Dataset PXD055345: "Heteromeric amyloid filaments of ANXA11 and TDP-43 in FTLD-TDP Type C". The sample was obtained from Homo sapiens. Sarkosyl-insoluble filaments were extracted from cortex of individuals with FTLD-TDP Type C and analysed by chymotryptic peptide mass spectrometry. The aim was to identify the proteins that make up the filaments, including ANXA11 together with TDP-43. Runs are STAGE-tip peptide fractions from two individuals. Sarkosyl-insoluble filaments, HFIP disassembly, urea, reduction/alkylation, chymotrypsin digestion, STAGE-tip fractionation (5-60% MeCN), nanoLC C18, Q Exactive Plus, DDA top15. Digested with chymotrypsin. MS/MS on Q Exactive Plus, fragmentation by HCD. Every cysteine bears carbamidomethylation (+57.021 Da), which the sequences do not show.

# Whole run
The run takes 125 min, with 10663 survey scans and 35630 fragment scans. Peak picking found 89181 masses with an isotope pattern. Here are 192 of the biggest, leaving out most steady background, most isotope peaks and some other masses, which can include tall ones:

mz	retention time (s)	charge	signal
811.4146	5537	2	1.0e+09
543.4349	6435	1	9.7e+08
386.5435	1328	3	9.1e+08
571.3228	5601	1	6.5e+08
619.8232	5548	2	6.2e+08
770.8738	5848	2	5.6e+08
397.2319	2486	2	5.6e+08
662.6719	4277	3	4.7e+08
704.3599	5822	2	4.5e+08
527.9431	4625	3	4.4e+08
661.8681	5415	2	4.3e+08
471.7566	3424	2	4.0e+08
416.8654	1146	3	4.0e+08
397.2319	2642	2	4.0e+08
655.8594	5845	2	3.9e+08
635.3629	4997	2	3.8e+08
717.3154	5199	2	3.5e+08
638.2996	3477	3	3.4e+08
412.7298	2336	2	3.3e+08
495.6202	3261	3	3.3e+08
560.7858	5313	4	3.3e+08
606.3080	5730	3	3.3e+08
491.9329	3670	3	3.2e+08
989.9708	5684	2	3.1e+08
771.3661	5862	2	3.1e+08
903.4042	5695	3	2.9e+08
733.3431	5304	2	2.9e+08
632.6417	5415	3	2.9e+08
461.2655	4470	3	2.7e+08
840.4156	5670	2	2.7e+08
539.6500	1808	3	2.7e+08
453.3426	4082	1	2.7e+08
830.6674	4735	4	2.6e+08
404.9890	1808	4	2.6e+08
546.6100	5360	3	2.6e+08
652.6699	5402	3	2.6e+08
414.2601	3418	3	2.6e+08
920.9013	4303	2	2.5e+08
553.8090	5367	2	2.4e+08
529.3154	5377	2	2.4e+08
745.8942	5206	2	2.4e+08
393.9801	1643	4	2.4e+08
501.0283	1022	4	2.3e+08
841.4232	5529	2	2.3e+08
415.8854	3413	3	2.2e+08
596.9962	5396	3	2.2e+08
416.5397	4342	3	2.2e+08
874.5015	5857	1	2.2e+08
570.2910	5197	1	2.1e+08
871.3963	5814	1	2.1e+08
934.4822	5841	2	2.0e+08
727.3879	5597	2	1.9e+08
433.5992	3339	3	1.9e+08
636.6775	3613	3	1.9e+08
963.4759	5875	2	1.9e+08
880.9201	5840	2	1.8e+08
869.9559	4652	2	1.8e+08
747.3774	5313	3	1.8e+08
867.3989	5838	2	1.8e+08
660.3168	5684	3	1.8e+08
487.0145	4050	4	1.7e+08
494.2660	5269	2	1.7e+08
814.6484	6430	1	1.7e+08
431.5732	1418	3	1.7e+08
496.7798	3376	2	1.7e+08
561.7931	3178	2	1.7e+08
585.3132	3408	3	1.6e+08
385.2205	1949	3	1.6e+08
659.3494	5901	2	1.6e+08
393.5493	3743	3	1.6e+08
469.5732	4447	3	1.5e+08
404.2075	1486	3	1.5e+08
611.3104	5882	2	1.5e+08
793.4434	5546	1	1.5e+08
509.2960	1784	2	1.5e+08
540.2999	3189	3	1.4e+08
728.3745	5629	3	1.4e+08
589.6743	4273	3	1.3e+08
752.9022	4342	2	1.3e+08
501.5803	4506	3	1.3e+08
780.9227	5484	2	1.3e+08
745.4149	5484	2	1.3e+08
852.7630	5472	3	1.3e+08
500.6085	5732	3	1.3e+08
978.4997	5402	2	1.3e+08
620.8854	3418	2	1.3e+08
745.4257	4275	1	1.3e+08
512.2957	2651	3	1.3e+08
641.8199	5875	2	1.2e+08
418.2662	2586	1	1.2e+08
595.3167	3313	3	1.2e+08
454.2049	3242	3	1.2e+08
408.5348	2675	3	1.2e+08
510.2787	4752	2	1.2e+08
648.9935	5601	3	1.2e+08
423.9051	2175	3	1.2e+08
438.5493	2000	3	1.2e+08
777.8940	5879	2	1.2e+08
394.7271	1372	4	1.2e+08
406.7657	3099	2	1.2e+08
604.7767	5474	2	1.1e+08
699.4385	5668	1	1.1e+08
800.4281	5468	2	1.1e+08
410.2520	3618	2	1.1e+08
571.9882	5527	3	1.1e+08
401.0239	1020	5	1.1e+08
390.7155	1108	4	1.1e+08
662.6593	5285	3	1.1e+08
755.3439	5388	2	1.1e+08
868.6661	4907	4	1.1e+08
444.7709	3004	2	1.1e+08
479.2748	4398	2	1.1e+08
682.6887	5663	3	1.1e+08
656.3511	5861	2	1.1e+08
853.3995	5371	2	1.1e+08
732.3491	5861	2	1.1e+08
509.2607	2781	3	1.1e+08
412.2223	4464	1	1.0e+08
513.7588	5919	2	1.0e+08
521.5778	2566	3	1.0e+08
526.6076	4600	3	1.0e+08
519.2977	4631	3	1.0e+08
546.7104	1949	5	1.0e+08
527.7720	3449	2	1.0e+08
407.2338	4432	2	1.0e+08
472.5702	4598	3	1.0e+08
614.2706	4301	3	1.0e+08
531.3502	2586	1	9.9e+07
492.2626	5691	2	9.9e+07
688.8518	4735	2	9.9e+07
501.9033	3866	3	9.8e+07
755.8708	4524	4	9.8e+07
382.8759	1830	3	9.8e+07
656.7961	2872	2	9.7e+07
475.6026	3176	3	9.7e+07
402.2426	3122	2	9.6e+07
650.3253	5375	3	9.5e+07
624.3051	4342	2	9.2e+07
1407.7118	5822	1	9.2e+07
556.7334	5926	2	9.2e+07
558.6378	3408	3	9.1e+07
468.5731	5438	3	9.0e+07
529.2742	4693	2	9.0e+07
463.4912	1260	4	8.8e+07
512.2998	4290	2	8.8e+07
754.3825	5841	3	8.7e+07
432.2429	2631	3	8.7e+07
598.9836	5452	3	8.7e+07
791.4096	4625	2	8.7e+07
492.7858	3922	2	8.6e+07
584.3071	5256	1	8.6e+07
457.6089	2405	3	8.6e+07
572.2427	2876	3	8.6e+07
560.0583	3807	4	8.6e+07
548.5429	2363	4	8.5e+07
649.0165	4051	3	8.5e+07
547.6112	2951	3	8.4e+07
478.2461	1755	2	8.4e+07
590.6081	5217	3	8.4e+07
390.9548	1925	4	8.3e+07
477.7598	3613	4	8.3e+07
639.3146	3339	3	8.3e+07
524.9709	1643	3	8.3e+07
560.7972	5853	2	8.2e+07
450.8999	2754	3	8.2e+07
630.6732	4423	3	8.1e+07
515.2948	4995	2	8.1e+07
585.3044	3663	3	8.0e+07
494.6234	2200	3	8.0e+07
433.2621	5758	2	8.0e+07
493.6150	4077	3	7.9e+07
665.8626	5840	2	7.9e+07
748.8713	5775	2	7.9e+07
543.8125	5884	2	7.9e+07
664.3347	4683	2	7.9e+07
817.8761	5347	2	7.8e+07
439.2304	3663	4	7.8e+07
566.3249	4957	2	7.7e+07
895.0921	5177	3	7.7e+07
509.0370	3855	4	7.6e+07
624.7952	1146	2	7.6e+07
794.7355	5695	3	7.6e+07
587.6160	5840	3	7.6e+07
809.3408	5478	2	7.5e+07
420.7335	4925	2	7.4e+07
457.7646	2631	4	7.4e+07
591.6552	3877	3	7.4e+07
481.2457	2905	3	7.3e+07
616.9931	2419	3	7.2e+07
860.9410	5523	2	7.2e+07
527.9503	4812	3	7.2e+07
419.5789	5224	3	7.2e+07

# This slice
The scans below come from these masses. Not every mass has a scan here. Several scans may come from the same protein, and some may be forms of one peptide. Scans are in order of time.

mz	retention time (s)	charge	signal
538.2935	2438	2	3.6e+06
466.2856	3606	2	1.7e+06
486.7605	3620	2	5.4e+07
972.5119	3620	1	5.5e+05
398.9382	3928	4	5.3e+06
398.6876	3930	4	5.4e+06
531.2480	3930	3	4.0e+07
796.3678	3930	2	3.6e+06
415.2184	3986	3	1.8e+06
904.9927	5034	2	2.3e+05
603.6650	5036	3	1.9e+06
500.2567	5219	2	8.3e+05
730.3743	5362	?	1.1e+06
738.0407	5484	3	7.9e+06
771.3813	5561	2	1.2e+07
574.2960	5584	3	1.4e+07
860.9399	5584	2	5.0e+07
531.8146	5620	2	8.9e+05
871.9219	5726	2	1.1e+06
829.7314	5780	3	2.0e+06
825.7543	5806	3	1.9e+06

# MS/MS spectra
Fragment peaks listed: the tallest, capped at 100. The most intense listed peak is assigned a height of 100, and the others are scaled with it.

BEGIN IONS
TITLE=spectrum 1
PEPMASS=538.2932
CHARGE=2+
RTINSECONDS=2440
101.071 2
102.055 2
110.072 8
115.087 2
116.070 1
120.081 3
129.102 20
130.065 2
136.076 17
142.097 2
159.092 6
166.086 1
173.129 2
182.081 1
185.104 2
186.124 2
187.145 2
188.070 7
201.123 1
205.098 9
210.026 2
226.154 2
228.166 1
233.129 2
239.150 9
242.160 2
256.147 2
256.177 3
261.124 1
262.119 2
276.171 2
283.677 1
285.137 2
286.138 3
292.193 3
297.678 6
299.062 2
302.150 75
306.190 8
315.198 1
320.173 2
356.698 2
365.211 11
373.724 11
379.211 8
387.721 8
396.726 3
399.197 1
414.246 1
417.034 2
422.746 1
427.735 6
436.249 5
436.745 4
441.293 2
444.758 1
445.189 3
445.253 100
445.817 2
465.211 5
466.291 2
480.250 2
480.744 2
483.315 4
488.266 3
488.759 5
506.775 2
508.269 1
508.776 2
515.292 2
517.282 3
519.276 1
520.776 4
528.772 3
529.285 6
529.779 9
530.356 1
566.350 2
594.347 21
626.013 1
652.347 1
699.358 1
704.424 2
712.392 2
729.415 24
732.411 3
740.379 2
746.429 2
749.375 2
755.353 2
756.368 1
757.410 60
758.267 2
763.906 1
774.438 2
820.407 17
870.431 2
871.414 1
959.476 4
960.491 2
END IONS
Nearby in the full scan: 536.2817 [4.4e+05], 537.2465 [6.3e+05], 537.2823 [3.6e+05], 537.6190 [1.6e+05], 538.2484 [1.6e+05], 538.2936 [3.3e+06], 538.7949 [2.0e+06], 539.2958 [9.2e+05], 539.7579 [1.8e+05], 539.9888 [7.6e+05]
Interpretation: VRARQYPW 99%
Protein: Septin-8 (SEPTIN8, Q92599)
Identified fragments: {"205.098": "y(1)", "302.150": "y(2)", "465.211": "y(3)", "749.375": "y(5)", "820.407": "y(6)", "488.759": "y(7)^2+", "256.177": "b(2)", "483.315": "b(4)", "242.160": "b(4)^2+", "306.190": "b(5)^2+", "774.438": "b(6)", "387.721": "b(6)^2+", "436.249": "b(7)^2+", "959.476": "y(7)-NH3", "480.250": "y(7)-NH3^2+", "239.150": "b(2)-NH3", "466.291": "b(4)-NH3", "594.347": "b(5)-NH3", "297.678": "b(5)-NH3^2+", "757.410": "b(6)-NH3", "379.211": "b(6)-NH3^2+", "427.735": "b(7)-NH3^2+", "529.285": "prec-H2O^2+", "529.779": "prec-NH3^2+", "233.129": "internal YP-CO", "261.124": "internal YP", "101.071": "immonium Q", "136.076": "immonium Y", "159.092": "immonium W"}

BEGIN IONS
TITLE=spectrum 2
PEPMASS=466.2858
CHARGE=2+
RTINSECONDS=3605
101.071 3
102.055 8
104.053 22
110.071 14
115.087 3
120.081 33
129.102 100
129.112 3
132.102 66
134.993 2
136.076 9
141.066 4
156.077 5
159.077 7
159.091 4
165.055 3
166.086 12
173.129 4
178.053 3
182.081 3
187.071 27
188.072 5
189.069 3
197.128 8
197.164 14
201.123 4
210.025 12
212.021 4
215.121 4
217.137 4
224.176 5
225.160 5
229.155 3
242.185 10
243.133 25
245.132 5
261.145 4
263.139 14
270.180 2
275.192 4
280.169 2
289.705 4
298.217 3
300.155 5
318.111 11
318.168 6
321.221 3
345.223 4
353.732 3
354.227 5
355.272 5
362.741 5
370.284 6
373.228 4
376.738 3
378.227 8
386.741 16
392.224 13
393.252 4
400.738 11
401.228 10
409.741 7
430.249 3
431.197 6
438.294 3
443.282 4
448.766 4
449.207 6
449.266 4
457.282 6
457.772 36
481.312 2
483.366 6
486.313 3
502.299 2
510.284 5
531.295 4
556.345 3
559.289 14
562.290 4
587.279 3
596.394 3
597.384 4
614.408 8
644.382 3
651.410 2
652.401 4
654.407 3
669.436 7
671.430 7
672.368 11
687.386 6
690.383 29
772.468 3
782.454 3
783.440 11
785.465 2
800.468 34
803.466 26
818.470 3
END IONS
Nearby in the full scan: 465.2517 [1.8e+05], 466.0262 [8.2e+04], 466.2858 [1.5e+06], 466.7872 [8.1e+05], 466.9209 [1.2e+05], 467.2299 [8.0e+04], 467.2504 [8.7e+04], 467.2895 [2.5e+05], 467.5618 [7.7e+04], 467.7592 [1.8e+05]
Interpretation: KIKIMGEL 99%
Protein: Septin-8 (SEPTIN8, Q92599)
Identified fragments: {"132.102": "y(1)", "261.145": "y(2)", "318.168": "y(3)", "449.207": "y(4)", "562.290": "y(5)", "690.383": "y(6)", "803.466": "y(7)", "242.185": "b(2)", "370.284": "b(3)", "483.366": "b(4)", "614.408": "b(5)", "671.430": "b(6)", "800.468": "b(7)", "400.738": "b(7)^2+", "243.133": "y(2)-H2O", "300.155": "y(3)-H2O", "431.197": "y(4)-H2O", "672.368": "y(6)-H2O", "785.465": "y(7)-H2O", "224.176": "b(2)-H2O", "225.160": "b(2)-NH3", "596.394": "b(5)-H2O", "597.384": "b(5)-NH3", "654.407": "b(6)-NH3", "782.454": "b(7)-H2O", "783.440": "b(7)-NH3", "392.224": "b(7)-NH3^2+", "457.282": "prec-H2O^2+", "457.772": "prec-NH3^2+", "159.077": "internal GE-CO", "187.071": "internal GE", "189.069": "internal MG", "217.137": "internal IM-CO", "245.132": "internal IM", "318.111": "internal MGE", "355.272": "internal IKI", "373.228": "internal KIM", "430.249": "internal KIMG", "486.313": "internal IKIM", "102.055": "immonium E", "104.053": "immonium M", "188.072": "internal GE isotope"}

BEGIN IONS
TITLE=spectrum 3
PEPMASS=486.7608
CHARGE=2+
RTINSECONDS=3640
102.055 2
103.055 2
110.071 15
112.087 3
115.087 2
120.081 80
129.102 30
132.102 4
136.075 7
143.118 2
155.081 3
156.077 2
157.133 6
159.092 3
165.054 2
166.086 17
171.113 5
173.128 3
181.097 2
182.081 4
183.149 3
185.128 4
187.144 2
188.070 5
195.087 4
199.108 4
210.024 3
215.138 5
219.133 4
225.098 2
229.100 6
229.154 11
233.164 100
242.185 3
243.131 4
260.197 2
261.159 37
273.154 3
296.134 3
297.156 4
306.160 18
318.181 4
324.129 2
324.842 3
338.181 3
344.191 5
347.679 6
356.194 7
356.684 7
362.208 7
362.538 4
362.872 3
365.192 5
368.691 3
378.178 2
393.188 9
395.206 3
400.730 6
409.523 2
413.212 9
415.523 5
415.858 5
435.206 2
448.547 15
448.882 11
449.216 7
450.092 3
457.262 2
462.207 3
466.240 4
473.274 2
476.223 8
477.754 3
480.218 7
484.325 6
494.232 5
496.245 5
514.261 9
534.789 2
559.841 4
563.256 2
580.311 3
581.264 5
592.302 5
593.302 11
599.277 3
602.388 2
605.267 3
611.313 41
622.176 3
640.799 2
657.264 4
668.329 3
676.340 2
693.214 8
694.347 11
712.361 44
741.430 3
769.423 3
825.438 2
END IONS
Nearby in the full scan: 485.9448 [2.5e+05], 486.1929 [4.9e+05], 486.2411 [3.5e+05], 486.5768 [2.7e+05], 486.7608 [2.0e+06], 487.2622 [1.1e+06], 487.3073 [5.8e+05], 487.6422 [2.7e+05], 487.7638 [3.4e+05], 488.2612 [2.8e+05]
Interpretation: FITPTGHSL 99%
Protein: Septin-8 (SEPTIN8, Q92599)
Identified fragments: {"132.102": "y(1)", "219.133": "y(2)", "356.194": "y(3)", "413.212": "y(4)", "514.261": "y(5)", "611.313": "y(6)", "306.160": "y(6)^2+", "712.361": "y(7)", "356.684": "y(7)^2+", "825.438": "y(8)", "261.159": "b(2)", "362.208": "b(3)", "338.181": "y(3)-H2O", "395.206": "y(4)-H2O", "496.245": "y(5)-H2O", "593.302": "y(6)-H2O", "297.156": "y(6)-H2O^2+", "694.347": "y(7)-H2O", "347.679": "y(7)-H2O^2+", "368.691": "b(7)-H2O^2+", "233.164": "a(2)", "477.754": "prec-H2O^2+", "171.113": "internal TP-CO", "181.097": "internal TP-H2O", "187.144": "internal IT-CO", "195.087": "internal GH", "199.108": "internal TP", "215.138": "internal IT", "225.098": "internal HS", "296.134": "internal TGH", "393.188": "internal PTGH", "480.218": "internal PTGHS", "110.071": "immonium H", "120.081": "immonium F"}

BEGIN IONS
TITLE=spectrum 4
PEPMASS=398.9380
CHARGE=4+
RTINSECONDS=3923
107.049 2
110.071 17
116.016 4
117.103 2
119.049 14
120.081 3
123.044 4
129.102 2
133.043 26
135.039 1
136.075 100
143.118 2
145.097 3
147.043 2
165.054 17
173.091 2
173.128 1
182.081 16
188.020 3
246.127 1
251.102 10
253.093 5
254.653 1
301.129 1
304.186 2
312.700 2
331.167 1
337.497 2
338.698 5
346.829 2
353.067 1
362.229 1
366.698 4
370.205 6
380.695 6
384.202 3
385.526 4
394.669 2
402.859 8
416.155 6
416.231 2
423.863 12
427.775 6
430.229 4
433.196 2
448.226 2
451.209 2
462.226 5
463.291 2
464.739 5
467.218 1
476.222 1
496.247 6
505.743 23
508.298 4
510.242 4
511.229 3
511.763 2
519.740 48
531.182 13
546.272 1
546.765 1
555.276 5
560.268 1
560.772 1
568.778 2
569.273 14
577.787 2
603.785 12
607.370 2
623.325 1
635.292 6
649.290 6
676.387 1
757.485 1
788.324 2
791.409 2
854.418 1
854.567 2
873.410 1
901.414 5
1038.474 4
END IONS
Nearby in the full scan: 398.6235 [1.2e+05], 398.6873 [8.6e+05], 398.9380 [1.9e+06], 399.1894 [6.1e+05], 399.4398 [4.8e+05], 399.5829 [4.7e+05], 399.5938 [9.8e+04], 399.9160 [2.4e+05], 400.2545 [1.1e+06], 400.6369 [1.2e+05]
Interpretation: DYHDTRIHVCLY with an M+1 precursor 99%
Protein: Septin-8 (SEPTIN8, Q92599)
Identified fragments: {"182.081": "y(1)", "416.155": "b(3)", "531.182": "b(4)", "788.324": "b(6)", "394.669": "b(6)^2+", "901.414": "b(7)", "451.209": "b(7)^2+", "1038.474": "b(8)", "519.740": "b(8)^2+", "346.829": "b(8)^3+", "569.273": "b(9)^2+", "649.290": "b(10)^2+", "433.196": "b(10)^3+", "511.229": "b(8)-NH3^2+", "560.268": "b(9)-H2O^2+", "251.102": "a(2)", "253.093": "internal HD", "301.129": "internal YH", "508.298": "internal TRIH", "510.242": "internal HDTR", "110.071": "immonium H", "133.043": "immonium C(cam)", "136.075": "immonium Y", "560.772": "b(9)-H2O^2+ isotope"}

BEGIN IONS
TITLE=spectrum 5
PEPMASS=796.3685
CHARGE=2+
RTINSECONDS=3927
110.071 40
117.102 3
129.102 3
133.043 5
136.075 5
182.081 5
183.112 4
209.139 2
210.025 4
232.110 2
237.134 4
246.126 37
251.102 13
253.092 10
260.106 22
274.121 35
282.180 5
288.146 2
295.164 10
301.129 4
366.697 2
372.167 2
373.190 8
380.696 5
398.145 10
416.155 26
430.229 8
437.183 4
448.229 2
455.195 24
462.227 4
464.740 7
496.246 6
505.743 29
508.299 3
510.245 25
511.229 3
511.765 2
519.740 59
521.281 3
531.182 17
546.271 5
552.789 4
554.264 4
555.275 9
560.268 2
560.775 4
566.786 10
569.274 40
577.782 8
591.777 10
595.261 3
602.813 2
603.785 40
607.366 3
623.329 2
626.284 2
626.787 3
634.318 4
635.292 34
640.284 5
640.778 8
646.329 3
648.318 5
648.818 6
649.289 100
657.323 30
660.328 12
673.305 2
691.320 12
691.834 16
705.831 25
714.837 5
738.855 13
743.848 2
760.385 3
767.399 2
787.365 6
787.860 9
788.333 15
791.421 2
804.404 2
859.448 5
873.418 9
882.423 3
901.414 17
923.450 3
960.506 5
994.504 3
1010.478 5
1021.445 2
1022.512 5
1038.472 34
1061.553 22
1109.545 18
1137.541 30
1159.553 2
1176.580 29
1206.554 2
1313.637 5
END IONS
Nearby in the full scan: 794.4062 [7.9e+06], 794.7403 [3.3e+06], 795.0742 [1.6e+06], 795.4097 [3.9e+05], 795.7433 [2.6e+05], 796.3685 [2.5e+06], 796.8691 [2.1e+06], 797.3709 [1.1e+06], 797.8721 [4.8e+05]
Interpretation: DYHDTRIHVCLY 99%
Protein: Septin-8 (SEPTIN8, Q92599)
Identified fragments: {"182.081": "y(1)", "295.164": "y(2)", "455.195": "y(3)", "554.264": "y(4)", "691.320": "y(5)", "804.404": "y(6)", "960.506": "y(7)", "1061.553": "y(8)", "1176.580": "y(9)", "1313.637": "y(10)", "657.323": "y(10)^2+", "738.855": "y(11)^2+", "416.155": "b(3)", "531.182": "b(4)", "788.333": "b(6)", "901.414": "b(7)", "1038.472": "b(8)", "519.740": "b(8)^2+", "1137.541": "b(9)", "569.274": "b(9)^2+", "649.289": "b(10)^2+", "705.831": "b(11)^2+", "437.183": "y(3)-H2O", "1159.553": "y(9)-NH3", "648.318": "y(10)-H2O^2+", "398.145": "b(3)-H2O", "1021.445": "b(8)-NH3", "511.229": "b(8)-NH3^2+", "560.268": "b(9)-H2O^2+", "640.284": "b(10)-H2O^2+", "640.778": "b(10)-NH3^2+", "251.102": "a(2)", "873.418": "a(7)", "1010.478": "a(8)", "1109.545": "a(9)", "787.365": "prec-H2O^2+", "787.860": "prec-NH3^2+", "209.139": "internal HV-CO", "232.110": "internal VC-CO", "237.134": "internal HV", "246.126": "internal CL-CO", "253.092": "internal HD", "260.106": "internal VC", "274.121": "internal CL", "301.129": "internal YH", "373.190": "internal VCL", "508.299": "internal TRIH", "510.245": "internal IHVC", "110.071": "immonium H", "133.043": "immonium C(cam)", "136.075": "immonium Y", "648.818": "y(10)-H2O^2+ isotope"}

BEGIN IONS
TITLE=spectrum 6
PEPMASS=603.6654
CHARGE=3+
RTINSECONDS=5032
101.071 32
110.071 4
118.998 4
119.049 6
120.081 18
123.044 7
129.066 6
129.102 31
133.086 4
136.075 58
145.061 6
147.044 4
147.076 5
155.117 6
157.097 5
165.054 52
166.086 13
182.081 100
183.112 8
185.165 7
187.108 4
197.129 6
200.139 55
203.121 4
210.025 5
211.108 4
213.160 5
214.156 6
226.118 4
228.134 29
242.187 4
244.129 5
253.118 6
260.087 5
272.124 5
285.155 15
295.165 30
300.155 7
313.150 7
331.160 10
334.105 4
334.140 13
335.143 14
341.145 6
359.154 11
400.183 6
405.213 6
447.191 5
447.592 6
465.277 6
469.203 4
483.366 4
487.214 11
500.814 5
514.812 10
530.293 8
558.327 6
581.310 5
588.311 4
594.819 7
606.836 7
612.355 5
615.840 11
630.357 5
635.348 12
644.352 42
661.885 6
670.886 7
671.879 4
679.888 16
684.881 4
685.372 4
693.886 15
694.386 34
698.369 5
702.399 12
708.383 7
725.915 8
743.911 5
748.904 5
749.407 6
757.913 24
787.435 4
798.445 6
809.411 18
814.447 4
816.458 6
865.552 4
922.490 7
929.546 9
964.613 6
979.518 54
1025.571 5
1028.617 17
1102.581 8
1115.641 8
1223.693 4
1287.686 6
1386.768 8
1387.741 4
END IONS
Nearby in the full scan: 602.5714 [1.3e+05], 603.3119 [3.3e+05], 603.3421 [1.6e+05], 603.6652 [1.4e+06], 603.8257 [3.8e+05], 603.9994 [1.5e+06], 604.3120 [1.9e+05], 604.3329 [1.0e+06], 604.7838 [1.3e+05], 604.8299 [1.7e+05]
Interpretation: KIKIM[Oxidation]GELVSN[Deamidated]GVQIY 99%
Protein: Septin-8 (SEPTIN8, Q92599)
Identified fragments: {"182.081": "y(1)", "295.165": "y(2)", "242.187": "b(2)", "483.366": "b(4)", "816.458": "b(7)", "929.546": "b(8)", "465.277": "b(8)^2+", "1028.617": "b(9)", "514.812": "b(9)^2+", "1115.641": "b(10)", "558.327": "b(10)^2+", "615.840": "b(11)^2+", "1287.686": "b(12)", "644.352": "b(12)^2+", "1386.768": "b(13)", "693.886": "b(13)^2+", "757.913": "b(14)^2+", "405.213": "y(3)-H2O", "798.445": "b(7)-H2O", "865.552": "b(8)-CH4SO", "964.613": "b(9)-CH4SO", "606.836": "b(11)-H2O^2+", "1223.693": "b(12)-CH4SO", "635.348": "b(12)-H2O^2+", "684.881": "b(13)-H2O^2+", "685.372": "b(13)-NH3^2+", "748.904": "b(14)-H2O^2+", "749.407": "b(14)-NH3^2+", "260.087": "internal SN[Deamidated]G", "272.124": "internal N[Deamidated]GV", "285.155": "internal GVQ", "300.155": "internal GEL", "334.105": "internal M[Oxidation]GE", "359.154": "internal VSN[Deamidated]G", "400.183": "internal N[Deamidated]GVQ", "447.191": "internal IM[Oxidation]GE", "101.071": "immonium Q", "136.075": "immonium Y"}

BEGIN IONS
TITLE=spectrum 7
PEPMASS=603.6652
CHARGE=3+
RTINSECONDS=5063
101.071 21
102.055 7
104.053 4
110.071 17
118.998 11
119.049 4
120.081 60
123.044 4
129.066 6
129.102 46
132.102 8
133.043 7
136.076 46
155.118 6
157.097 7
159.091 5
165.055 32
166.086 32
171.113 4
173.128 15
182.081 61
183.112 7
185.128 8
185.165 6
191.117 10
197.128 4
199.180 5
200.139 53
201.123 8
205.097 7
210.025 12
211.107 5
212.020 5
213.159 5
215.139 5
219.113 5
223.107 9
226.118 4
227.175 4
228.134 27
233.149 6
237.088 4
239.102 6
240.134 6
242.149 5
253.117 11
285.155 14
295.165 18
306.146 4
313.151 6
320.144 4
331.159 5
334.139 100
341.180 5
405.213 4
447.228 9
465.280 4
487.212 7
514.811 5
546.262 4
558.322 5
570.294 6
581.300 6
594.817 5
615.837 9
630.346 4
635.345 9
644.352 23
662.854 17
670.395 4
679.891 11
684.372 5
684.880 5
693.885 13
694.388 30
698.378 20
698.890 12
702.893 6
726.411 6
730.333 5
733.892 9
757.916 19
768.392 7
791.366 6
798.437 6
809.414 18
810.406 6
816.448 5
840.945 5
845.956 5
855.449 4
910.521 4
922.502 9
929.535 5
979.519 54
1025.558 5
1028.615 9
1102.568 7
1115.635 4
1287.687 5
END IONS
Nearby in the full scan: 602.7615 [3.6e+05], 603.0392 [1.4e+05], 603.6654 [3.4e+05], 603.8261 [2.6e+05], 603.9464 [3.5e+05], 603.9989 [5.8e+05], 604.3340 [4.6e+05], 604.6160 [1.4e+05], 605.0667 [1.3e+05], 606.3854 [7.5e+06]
The same precursor as scan 6. Recurring here: that scan's b(10)^2+, b(11)^2+, b(12), b(12)^2+, b(13)^2+, b(14)^2+, y(1) and y(2).
Interpretation: KIKIM[Oxidation]GELVSN[Deamidated]GVQIY 98%
Protein: Septin-8 (SEPTIN8, Q92599)
Identified fragments: {"182.081": "y(1)", "295.165": "y(2)", "840.945": "y(15)^2+", "929.535": "b(8)", "465.280": "b(8)^2+", "1028.615": "b(9)", "514.811": "b(9)^2+", "1115.635": "b(10)", "558.322": "b(10)^2+", "615.837": "b(11)^2+", "1287.687": "b(12)", "644.352": "b(12)^2+", "693.885": "b(13)^2+", "757.916": "b(14)^2+", "405.213": "y(3)-H2O", "670.395": "b(6)-NH3", "635.345": "b(12)-H2O^2+", "684.880": "b(13)-H2O^2+", "285.155": "internal GVQ", "101.071": "immonium Q", "102.055": "immonium E", "104.053": "immonium M", "136.076": "immonium Y"}

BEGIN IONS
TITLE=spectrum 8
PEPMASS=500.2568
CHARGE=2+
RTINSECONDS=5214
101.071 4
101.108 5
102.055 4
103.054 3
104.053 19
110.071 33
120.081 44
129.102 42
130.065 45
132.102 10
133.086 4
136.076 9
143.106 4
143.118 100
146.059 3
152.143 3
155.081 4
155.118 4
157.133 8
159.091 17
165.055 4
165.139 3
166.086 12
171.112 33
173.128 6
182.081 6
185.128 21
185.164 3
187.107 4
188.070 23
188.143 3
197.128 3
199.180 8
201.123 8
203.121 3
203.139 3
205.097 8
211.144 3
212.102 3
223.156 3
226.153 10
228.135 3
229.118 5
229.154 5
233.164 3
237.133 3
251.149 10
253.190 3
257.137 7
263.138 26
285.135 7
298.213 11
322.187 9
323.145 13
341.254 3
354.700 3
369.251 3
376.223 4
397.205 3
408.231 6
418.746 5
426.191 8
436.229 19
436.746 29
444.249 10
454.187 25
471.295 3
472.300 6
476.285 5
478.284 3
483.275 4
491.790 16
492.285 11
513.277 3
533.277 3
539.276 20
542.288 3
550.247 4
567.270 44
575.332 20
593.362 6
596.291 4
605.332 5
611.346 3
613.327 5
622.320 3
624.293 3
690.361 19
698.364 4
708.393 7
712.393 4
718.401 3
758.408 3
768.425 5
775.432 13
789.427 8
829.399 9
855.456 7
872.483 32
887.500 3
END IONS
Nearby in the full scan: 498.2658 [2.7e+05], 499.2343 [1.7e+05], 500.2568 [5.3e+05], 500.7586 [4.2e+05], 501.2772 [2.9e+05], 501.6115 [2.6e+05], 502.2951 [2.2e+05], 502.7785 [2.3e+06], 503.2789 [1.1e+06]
Interpretation: AVMNAHLPF 85%
Protein: Septin-8 (SEPTIN8, Q92599)
Identified fragments: {"166.086": "y(1)", "263.138": "y(2)", "376.223": "y(3)", "513.277": "y(4)", "698.364": "y(6)", "829.399": "y(7)", "171.112": "b(2)", "624.293": "b(6)", "143.118": "a(2)", "322.187": "internal AHL", "323.145": "internal NAH", "436.229": "internal NAHL", "454.187": "internal MNAH", "104.053": "immonium M", "110.071": "immonium H", "120.081": "immonium F"}

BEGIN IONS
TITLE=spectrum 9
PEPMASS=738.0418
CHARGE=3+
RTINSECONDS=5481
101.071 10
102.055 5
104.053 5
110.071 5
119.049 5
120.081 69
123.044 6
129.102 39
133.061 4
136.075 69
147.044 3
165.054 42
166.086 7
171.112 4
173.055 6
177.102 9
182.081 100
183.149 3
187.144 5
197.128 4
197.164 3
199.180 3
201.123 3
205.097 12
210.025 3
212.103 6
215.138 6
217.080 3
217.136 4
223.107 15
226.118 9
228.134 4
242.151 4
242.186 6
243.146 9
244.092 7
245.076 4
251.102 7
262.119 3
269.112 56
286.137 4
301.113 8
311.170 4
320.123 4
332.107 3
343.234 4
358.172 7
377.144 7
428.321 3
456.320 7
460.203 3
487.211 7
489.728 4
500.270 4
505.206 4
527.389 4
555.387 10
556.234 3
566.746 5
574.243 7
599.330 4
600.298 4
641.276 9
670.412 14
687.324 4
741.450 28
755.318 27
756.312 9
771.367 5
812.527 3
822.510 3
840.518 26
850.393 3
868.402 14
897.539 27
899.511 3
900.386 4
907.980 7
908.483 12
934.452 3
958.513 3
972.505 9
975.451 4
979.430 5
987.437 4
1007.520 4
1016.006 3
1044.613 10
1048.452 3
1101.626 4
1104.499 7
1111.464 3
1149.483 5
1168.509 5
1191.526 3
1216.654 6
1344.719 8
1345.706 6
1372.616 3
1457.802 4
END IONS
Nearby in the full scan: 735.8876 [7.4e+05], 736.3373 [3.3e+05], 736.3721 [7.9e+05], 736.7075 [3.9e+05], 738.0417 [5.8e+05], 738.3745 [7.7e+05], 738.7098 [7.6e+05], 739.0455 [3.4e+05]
Interpretation: KLTIVDAVGFGDQINKDESY 99%
Protein: Septin-8 (SEPTIN8, Q92599)
Identified fragments: {"182.081": "y(1)", "269.112": "y(2)", "641.276": "y(5)", "755.318": "y(6)", "868.402": "y(7)", "1168.509": "y(10)", "242.186": "b(2)", "343.234": "b(3)", "456.320": "b(4)", "555.387": "b(5)", "670.412": "b(6)", "741.450": "b(7)", "840.518": "b(8)", "897.539": "b(9)", "1044.613": "b(10)", "1101.626": "b(11)", "1216.654": "b(12)", "1344.719": "b(13)", "1457.802": "b(14)", "907.980": "b(17)^2+", "972.505": "b(18)^2+", "251.102": "y(2)-H2O", "850.393": "y(7)-H2O", "979.430": "y(8)-NH3", "489.728": "y(8)-H2O^2+", "822.510": "b(8)-H2O", "428.321": "a(4)", "527.389": "a(5)", "812.527": "a(8)", "171.112": "internal AV", "173.055": "internal GD", "177.102": "internal GF-CO", "187.144": "internal LT-CO", "197.128": "internal LT-H2O", "205.097": "internal GF", "215.138": "internal LT", "217.080": "internal ES", "228.134": "internal IN", "242.151": "internal QI", "243.146": "internal NK", "244.092": "internal DQ", "245.076": "internal DE", "262.119": "internal GFG", "286.137": "internal VDA", "301.113": "internal GDQ", "320.123": "internal FGD", "332.107": "internal DES", "358.172": "internal NKD", "377.144": "internal GFGD", "460.203": "internal KDES", "487.211": "internal NKDE", "101.071": "immonium Q", "102.055": "immonium E", "120.081": "immonium F", "136.075": "immonium Y", "908.483": "b(17)^2+ isotope"}

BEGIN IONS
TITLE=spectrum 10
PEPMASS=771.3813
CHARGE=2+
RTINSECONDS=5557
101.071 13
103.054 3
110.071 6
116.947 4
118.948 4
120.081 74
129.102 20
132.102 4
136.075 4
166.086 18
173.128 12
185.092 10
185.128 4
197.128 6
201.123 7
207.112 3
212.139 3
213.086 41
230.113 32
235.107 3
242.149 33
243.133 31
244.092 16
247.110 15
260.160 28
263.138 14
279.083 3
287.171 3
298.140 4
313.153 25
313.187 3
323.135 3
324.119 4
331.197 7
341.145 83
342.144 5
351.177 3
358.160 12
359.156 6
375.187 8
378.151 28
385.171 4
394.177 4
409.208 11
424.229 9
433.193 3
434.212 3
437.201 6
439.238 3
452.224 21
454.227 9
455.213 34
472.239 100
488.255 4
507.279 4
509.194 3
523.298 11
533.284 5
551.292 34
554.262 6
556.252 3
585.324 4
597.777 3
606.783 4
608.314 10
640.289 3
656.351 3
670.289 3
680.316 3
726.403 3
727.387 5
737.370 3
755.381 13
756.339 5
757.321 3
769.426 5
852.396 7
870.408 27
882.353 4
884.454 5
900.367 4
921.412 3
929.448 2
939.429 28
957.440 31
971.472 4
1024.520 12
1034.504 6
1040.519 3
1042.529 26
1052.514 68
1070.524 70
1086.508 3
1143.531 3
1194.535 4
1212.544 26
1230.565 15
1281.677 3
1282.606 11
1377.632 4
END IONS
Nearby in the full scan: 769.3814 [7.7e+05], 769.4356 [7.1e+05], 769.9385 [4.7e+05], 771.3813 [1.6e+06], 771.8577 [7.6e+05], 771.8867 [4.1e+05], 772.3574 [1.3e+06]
Interpretation: SLGGHVGFDSLPDQL 99%
Protein: Septin-8 (SEPTIN8, Q92599)
Identified fragments: {"132.102": "y(1)", "260.160": "y(2)", "375.187": "y(3)", "472.239": "y(4)", "585.324": "y(5)", "201.123": "b(2)", "452.224": "b(5)", "551.292": "b(6)", "608.314": "b(7)", "755.381": "b(8)", "870.408": "b(9)", "957.440": "b(10)", "1070.524": "b(11)", "1282.606": "b(13)", "242.149": "y(2)-H2O", "243.133": "y(2)-NH3", "358.160": "y(3)-NH3", "454.227": "y(4)-H2O", "455.213": "y(4)-NH3", "434.212": "b(5)-H2O", "533.284": "b(6)-H2O", "737.370": "b(8)-H2O", "852.396": "b(9)-H2O", "939.429": "b(10)-H2O", "1052.514": "b(11)-H2O", "173.128": "a(2)", "424.229": "a(5)", "523.298": "a(6)", "727.387": "a(8)", "929.448": "a(10)", "1042.529": "a(11)", "185.092": "internal PD-CO", "213.086": "internal PD", "244.092": "internal DQ", "341.145": "internal PDQ", "351.177": "internal GGHV", "101.071": "immonium Q", "110.071": "immonium H", "120.081": "immonium F"}

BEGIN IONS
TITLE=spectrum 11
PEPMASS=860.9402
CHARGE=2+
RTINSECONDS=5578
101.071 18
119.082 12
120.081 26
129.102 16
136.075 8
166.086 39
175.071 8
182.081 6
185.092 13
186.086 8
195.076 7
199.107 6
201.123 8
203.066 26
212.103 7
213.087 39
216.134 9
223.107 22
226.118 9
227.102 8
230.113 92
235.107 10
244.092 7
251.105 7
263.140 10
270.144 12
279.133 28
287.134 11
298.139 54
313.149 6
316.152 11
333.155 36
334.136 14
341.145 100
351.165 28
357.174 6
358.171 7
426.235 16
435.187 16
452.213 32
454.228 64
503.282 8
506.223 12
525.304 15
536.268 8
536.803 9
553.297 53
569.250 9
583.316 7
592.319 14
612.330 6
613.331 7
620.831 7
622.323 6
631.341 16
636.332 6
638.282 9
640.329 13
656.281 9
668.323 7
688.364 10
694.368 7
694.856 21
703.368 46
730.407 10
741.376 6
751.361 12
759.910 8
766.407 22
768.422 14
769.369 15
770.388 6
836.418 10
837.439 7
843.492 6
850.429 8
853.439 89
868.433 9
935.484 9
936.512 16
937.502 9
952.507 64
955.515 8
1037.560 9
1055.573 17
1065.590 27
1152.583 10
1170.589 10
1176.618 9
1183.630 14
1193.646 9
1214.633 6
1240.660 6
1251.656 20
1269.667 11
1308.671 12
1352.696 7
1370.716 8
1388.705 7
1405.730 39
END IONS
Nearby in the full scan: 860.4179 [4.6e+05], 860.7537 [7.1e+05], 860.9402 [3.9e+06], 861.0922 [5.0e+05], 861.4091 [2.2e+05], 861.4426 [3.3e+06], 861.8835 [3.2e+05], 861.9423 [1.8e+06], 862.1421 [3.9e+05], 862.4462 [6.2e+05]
Interpretation: DSLPDQLVSKSVTQGF 99%
Protein: Septin-8 (SEPTIN8, Q92599)
Identified fragments: {"166.086": "y(1)", "223.107": "y(2)", "351.165": "y(3)", "452.213": "y(4)", "766.407": "y(7)", "853.439": "y(8)", "952.507": "y(9)", "1065.590": "y(10)", "1193.646": "y(11)", "1308.671": "y(12)", "1405.730": "y(13)", "703.368": "y(13)^2+", "759.910": "y(14)^2+", "203.066": "b(2)", "316.152": "b(3)", "656.281": "b(6)", "769.369": "b(7)", "868.433": "b(8)", "1170.589": "b(11)", "1269.667": "b(12)", "1370.716": "b(13)", "333.155": "y(3)-H2O", "334.136": "y(3)-NH3", "435.187": "y(4)-NH3", "836.418": "y(8)-NH3", "935.484": "y(9)-NH3", "1176.618": "y(11)-NH3", "1388.705": "y(13)-NH3", "694.368": "y(13)-H2O^2+", "694.856": "y(13)-NH3^2+", "298.139": "b(3)-H2O", "638.282": "b(6)-H2O", "751.361": "b(7)-H2O", "850.429": "b(8)-H2O", "1152.583": "b(11)-H2O", "1251.656": "b(12)-H2O", "1352.696": "b(13)-H2O", "741.376": "b(14)-NH3^2+", "175.071": "a(2)", "185.092": "internal PD-CO", "186.086": "internal QG", "201.123": "internal SL", "212.103": "internal TQ-H2O", "213.087": "internal PD", "216.134": "internal SK", "230.113": "internal TQ", "244.092": "internal DQ", "287.134": "internal TQG", "341.145": "internal PDQ", "357.174": "internal DQL", "454.228": "internal LPDQ", "553.297": "internal PDQLV", "640.329": "internal PDQLVS", "101.071": "immonium Q", "120.081": "immonium F"}

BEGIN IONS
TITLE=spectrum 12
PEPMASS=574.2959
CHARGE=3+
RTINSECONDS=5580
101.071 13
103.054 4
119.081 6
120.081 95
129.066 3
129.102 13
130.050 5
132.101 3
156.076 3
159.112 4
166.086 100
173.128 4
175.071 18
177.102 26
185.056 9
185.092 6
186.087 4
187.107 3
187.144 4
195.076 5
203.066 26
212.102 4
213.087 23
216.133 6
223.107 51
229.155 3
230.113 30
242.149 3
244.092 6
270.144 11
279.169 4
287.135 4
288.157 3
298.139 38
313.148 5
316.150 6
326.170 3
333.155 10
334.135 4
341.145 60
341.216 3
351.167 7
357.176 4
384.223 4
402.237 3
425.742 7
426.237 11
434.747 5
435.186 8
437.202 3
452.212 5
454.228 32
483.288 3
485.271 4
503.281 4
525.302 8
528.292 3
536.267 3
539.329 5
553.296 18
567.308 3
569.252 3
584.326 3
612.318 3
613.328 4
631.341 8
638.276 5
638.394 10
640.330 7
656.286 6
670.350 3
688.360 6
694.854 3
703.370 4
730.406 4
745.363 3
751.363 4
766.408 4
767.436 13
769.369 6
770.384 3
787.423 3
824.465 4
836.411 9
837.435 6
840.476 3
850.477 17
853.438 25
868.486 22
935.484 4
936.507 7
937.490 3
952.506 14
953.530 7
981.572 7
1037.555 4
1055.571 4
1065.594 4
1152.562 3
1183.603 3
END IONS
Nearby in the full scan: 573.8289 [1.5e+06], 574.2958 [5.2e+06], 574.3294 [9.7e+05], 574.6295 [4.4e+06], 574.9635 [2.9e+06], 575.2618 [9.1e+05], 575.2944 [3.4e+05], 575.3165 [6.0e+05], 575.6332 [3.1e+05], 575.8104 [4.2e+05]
Same neutral mass as scan 11, at another charge and at about the same time. Recurring here: scan 11's y(2), y(3), y(4), y(7), y(8), y(9), y(10) and y(13)^2+.
Interpretation: DSLPDQLVSKSVTQGF 99%
Protein: Septin-8 (SEPTIN8, Q92599)
Identified fragments: {"166.086": "y(1)", "223.107": "y(2)", "351.167": "y(3)", "452.212": "y(4)", "766.408": "y(7)", "853.438": "y(8)", "952.506": "y(9)", "1065.594": "y(10)", "703.370": "y(13)^2+", "203.066": "b(2)", "316.150": "b(3)", "656.286": "b(6)", "769.369": "b(7)", "333.155": "y(3)-H2O", "334.135": "y(3)-NH3", "435.186": "y(4)-NH3", "836.411": "y(8)-NH3", "935.484": "y(9)-NH3", "694.854": "y(13)-NH3^2+", "185.056": "b(2)-H2O", "298.139": "b(3)-H2O", "638.276": "b(6)-H2O", "751.363": "b(7)-H2O", "175.071": "a(2)", "288.157": "a(3)", "159.112": "internal VS-CO", "185.092": "internal PD-CO", "186.087": "internal QG", "187.107": "internal VS", "212.102": "internal TQ-H2O", "213.087": "internal PD", "216.133": "internal SK", "230.113": "internal TQ", "242.149": "internal QL", "244.092": "internal DQ", "287.135": "internal TQG", "326.170": "internal LPD", "341.145": "internal PDQ", "341.216": "internal QLV", "357.176": "internal DQL", "454.228": "internal LPDQ", "553.296": "internal PDQLV", "640.330": "internal PDQLVS", "101.071": "immonium Q", "120.081": "immonium F"}
Probable co-eluting peptide: TARPLVETIF (2+), giving y(2) 279.169, b(5) 539.329, b(6) 638.394, b(7) 767.436, b(8) 868.486, b(9) 981.572

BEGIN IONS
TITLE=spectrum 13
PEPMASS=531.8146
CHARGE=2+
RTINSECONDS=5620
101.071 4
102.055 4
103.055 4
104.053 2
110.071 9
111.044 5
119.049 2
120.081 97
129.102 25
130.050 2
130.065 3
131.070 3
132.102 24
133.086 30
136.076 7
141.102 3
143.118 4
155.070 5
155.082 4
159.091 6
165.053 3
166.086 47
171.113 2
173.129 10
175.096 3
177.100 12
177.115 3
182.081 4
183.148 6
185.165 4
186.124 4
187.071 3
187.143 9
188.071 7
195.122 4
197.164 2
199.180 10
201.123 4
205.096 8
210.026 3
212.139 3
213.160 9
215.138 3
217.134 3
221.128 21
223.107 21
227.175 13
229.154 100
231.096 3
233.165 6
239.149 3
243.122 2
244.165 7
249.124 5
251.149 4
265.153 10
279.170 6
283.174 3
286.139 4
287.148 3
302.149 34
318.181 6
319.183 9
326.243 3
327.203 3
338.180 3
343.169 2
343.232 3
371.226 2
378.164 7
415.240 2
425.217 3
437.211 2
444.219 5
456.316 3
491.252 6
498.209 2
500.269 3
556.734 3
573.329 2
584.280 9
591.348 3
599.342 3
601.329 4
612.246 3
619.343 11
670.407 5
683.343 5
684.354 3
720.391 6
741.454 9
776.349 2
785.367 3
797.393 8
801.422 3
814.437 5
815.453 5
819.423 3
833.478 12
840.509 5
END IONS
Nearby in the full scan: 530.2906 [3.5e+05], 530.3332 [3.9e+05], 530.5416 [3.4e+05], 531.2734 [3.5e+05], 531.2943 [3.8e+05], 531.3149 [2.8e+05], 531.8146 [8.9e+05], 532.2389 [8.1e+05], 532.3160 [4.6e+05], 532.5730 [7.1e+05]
Relative to scan 9, the neutral mass is about 1149.49 Da lighter. The peaks in common include that scan's b(3), b(4), b(6), b(7) and b(8).
Interpretation: KLTIVDAVGF 99%
Protein: Septin-8 (SEPTIN8, Q92599)
Identified fragments: {"166.086": "y(1)", "223.107": "y(2)", "720.391": "y(7)", "343.232": "b(3)", "456.316": "b(4)", "670.407": "b(6)", "741.454": "b(7)", "371.226": "b(7)^2+", "840.509": "b(8)", "205.096": "y(2)-H2O", "286.139": "internal VDA", "120.081": "immonium F"}

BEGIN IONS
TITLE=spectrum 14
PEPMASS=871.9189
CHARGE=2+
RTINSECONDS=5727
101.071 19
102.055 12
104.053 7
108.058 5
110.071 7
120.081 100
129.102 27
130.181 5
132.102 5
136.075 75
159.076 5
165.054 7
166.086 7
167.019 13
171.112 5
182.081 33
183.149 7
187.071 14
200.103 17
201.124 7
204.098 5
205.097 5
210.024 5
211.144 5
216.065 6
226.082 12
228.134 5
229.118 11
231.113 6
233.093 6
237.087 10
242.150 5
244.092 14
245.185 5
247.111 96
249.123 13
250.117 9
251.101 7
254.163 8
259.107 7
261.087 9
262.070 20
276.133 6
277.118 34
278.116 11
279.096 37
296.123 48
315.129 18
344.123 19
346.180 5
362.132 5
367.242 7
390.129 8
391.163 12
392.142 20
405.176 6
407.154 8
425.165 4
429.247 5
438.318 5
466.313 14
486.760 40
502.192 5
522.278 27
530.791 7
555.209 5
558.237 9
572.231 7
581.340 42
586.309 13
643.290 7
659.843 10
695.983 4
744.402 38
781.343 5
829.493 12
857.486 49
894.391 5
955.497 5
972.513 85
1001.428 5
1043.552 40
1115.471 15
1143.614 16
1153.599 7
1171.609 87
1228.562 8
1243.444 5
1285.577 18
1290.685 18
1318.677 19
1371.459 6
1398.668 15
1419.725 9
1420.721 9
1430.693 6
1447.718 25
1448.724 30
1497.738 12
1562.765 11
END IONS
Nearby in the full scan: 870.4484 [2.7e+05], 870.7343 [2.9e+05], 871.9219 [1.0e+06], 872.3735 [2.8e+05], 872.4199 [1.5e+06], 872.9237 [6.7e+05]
Interpretation: RPIVDYIDAQFENY 99%
Protein: Septin-8 (SEPTIN8, Q92599)
Identified fragments: {"182.081": "y(1)", "296.123": "y(2)", "425.165": "y(3)", "572.231": "y(4)", "254.163": "b(2)", "367.242": "b(3)", "466.313": "b(4)", "581.340": "b(5)", "744.402": "b(6)", "857.486": "b(7)", "429.247": "b(7)^2+", "972.513": "b(8)", "486.760": "b(8)^2+", "1043.552": "b(9)", "522.278": "b(9)^2+", "1171.609": "b(10)", "586.309": "b(10)^2+", "1318.677": "b(11)", "659.843": "b(11)^2+", "1447.718": "b(12)", "279.096": "y(2)-NH3", "407.154": "y(3)-H2O", "555.209": "y(4)-NH3", "1153.599": "b(10)-H2O", "1430.693": "b(12)-NH3", "438.318": "a(4)", "829.493": "a(7)", "1143.614": "a(10)", "1290.685": "a(11)", "1419.725": "a(12)", "159.076": "internal DA-CO", "183.149": "internal PI-CO", "187.071": "internal DA", "200.103": "internal AQ", "201.124": "internal ID-CO", "211.144": "internal PI", "226.082": "internal EN-H2O", "229.118": "internal ID", "244.092": "internal EN", "249.123": "internal FE-CO", "259.107": "internal FE-H2O", "276.133": "internal QF", "277.118": "internal FE", "315.129": "internal DAQ", "391.163": "internal FEN", "405.176": "internal QFE", "101.071": "immonium Q", "102.055": "immonium E", "120.081": "immonium F", "136.075": "immonium Y", "1420.721": "a(12) isotope", "1448.724": "b(12) isotope"}

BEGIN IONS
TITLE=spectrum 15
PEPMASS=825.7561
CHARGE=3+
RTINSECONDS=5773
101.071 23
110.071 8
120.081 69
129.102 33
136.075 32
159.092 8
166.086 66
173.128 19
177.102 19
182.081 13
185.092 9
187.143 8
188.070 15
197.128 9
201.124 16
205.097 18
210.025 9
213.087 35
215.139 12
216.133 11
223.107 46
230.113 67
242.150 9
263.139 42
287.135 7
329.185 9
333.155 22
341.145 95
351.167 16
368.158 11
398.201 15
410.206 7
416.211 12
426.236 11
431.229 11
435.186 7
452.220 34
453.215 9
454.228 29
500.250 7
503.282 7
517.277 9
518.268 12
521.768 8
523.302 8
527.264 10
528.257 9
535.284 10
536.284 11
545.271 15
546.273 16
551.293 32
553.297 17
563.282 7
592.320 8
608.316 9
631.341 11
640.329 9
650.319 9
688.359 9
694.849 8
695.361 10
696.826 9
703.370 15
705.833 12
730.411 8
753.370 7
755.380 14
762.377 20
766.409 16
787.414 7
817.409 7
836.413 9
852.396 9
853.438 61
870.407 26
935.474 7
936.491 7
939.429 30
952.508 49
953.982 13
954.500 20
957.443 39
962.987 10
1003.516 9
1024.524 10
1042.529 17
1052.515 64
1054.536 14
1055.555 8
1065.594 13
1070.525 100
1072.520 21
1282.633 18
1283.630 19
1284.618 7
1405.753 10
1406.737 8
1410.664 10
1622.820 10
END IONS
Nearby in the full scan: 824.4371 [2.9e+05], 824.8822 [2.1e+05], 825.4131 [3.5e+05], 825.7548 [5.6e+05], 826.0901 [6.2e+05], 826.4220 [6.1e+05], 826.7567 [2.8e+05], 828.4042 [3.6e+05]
Against scan 12, this peptide measures about 754.38 Da heavier. Recurring here: that scan's y(1), y(2), y(3), y(7), y(8), y(9), y(10) and y(13)^2+. Moved by the same mass: that scan's b(2) to 957.443 (b(10) here), b(3) to 1070.525 (b(11) here), b(6) to 1410.664 (b(14) here).
Interpretation: SLGGHVGFDSLPDQLVSKSVTQGF 99%
Protein: Septin-8 (SEPTIN8, Q92599)
Identified fragments: {"166.086": "y(1)", "223.107": "y(2)", "351.167": "y(3)", "766.409": "y(7)", "853.438": "y(8)", "952.508": "y(9)", "1065.594": "y(10)", "703.370": "y(13)^2+", "201.124": "b(2)", "452.220": "b(5)", "551.293": "b(6)", "608.316": "b(7)", "755.380": "b(8)", "870.407": "b(9)", "957.443": "b(10)", "1070.525": "b(11)", "1410.664": "b(14)", "705.833": "b(14)^2+", "762.377": "b(15)^2+", "1622.820": "b(16)", "962.987": "b(19)^2+", "205.097": "y(2)-H2O", "333.155": "y(3)-H2O", "435.186": "y(4)-NH3", "836.413": "y(8)-NH3", "935.474": "y(9)-NH3", "694.849": "y(13)-NH3^2+", "852.396": "b(9)-H2O", "939.429": "b(10)-H2O", "1052.515": "b(11)-H2O", "696.826": "b(14)-H2O^2+", "753.370": "b(15)-H2O^2+", "953.982": "b(19)-H2O^2+", "1003.516": "b(20)-H2O^2+", "1054.536": "b(21)-NH3^2+", "173.128": "a(2)", "1042.529": "a(11)", "185.092": "internal PD-CO", "213.087": "internal PD", "216.133": "internal SK", "230.113": "internal TQ", "242.150": "internal QL", "287.135": "internal TQG", "341.145": "internal PDQ", "416.211": "internal SVTQ", "454.228": "internal LPDQ", "553.297": "internal PDQLV", "640.329": "internal PDQLVS", "101.071": "immonium Q", "110.071": "immonium H", "120.081": "immonium F"}

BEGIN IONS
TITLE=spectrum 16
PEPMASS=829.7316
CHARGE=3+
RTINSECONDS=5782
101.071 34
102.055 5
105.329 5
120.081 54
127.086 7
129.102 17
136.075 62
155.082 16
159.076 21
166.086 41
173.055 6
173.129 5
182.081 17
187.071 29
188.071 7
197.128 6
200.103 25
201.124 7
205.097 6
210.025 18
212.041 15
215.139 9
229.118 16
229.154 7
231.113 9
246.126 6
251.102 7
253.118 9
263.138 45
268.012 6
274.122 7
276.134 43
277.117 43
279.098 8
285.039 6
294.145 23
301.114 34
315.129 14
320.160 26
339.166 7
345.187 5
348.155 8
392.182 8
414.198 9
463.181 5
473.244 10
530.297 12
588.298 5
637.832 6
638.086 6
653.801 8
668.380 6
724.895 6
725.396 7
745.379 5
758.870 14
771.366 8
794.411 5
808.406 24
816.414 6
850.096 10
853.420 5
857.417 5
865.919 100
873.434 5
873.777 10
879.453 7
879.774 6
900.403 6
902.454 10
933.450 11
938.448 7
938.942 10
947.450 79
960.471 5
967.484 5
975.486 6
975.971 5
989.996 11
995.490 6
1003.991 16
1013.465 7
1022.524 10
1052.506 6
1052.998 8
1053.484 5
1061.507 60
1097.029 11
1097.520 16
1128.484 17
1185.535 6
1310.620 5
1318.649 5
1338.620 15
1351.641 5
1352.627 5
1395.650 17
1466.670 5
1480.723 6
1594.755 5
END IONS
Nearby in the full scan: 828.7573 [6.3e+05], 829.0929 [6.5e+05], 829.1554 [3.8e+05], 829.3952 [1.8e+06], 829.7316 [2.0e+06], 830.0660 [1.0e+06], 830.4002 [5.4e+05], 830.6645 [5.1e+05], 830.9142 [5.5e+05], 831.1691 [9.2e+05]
Interpretation: GDQINKDESYRPIVDYIDAQF with an M+1 precursor 99%
Protein: Septin-8 (SEPTIN8, Q92599)
Identified fragments: {"166.086": "y(1)", "294.145": "y(2)", "173.055": "b(2)", "301.114": "b(3)", "414.198": "b(4)", "771.366": "b(7)", "900.403": "b(8)", "653.801": "b(11)^2+", "758.870": "b(13)^2+", "808.406": "b(14)^2+", "865.919": "b(15)^2+", "947.450": "b(16)^2+", "1003.991": "b(17)^2+", "1061.507": "b(18)^2+", "1097.029": "b(19)^2+", "276.134": "y(2)-H2O", "277.117": "y(2)-NH3", "348.155": "y(3)-NH3", "463.181": "y(4)-NH3", "320.160": "b(6)-NH3^2+", "938.448": "b(16)-H2O^2+", "938.942": "b(16)-NH3^2+", "1052.506": "b(18)-H2O^2+", "1052.998": "b(18)-NH3^2+", "159.076": "internal DA-CO", "187.071": "internal DA", "200.103": "internal AQ", "201.124": "internal ID-CO", "229.118": "internal ID", "251.102": "internal SY", "279.098": "internal DY", "315.129": "internal DAQ", "392.182": "internal DYI", "588.298": "internal PIVDY", "101.071": "immonium Q", "102.055": "immonium E", "120.081": "immonium F", "136.075": "immonium Y"}

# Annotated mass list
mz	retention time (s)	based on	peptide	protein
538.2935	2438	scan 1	VRARQYPW	SEPTIN8
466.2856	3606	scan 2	KIKIMGEL	SEPTIN8
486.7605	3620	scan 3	FITPTGHSL	SEPTIN8
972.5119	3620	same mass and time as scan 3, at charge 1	FITPTGHSL	SEPTIN8
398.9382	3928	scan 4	DYHDTRIHVCLY with an M+1 precursor	SEPTIN8
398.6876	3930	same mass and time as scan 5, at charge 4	DYHDTRIHVCLY	SEPTIN8
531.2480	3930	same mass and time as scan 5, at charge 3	DYHDTRIHVCLY	SEPTIN8
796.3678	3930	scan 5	DYHDTRIHVCLY	SEPTIN8
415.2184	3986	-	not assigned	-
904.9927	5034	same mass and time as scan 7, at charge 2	KIKIM[Oxidation]GELVSN[Deamidated]GVQIY	SEPTIN8
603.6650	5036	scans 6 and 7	KIKIM[Oxidation]GELVSN[Deamidated]GVQIY	SEPTIN8
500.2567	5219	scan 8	AVMNAHLPF	SEPTIN8
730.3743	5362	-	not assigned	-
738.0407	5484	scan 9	KLTIVDAVGFGDQINKDESY	SEPTIN8
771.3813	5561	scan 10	SLGGHVGFDSLPDQL	SEPTIN8
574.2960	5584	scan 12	DSLPDQLVSKSVTQGF	SEPTIN8
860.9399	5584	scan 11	DSLPDQLVSKSVTQGF	SEPTIN8
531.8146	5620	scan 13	KLTIVDAVGF	SEPTIN8
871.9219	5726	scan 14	RPIVDYIDAQFENY	SEPTIN8
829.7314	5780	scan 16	GDQINKDESYRPIVDYIDAQF with an M+1 precursor	SEPTIN8
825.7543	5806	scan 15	SLGGHVGFDSLPDQLVSKSVTQGF	SEPTIN8

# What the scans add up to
- Scans 1, 2, 3, 4, 5, 6, 7, 8, 9, 10, 11, 12, 13, 14, 15 and 16: 13 peptides of Septin-8 (SEPTIN8, Q92599). These scans cover residues 20-43, 98-131, 144-164, 200-215, 229-237 and 253-260 of its 483 residues.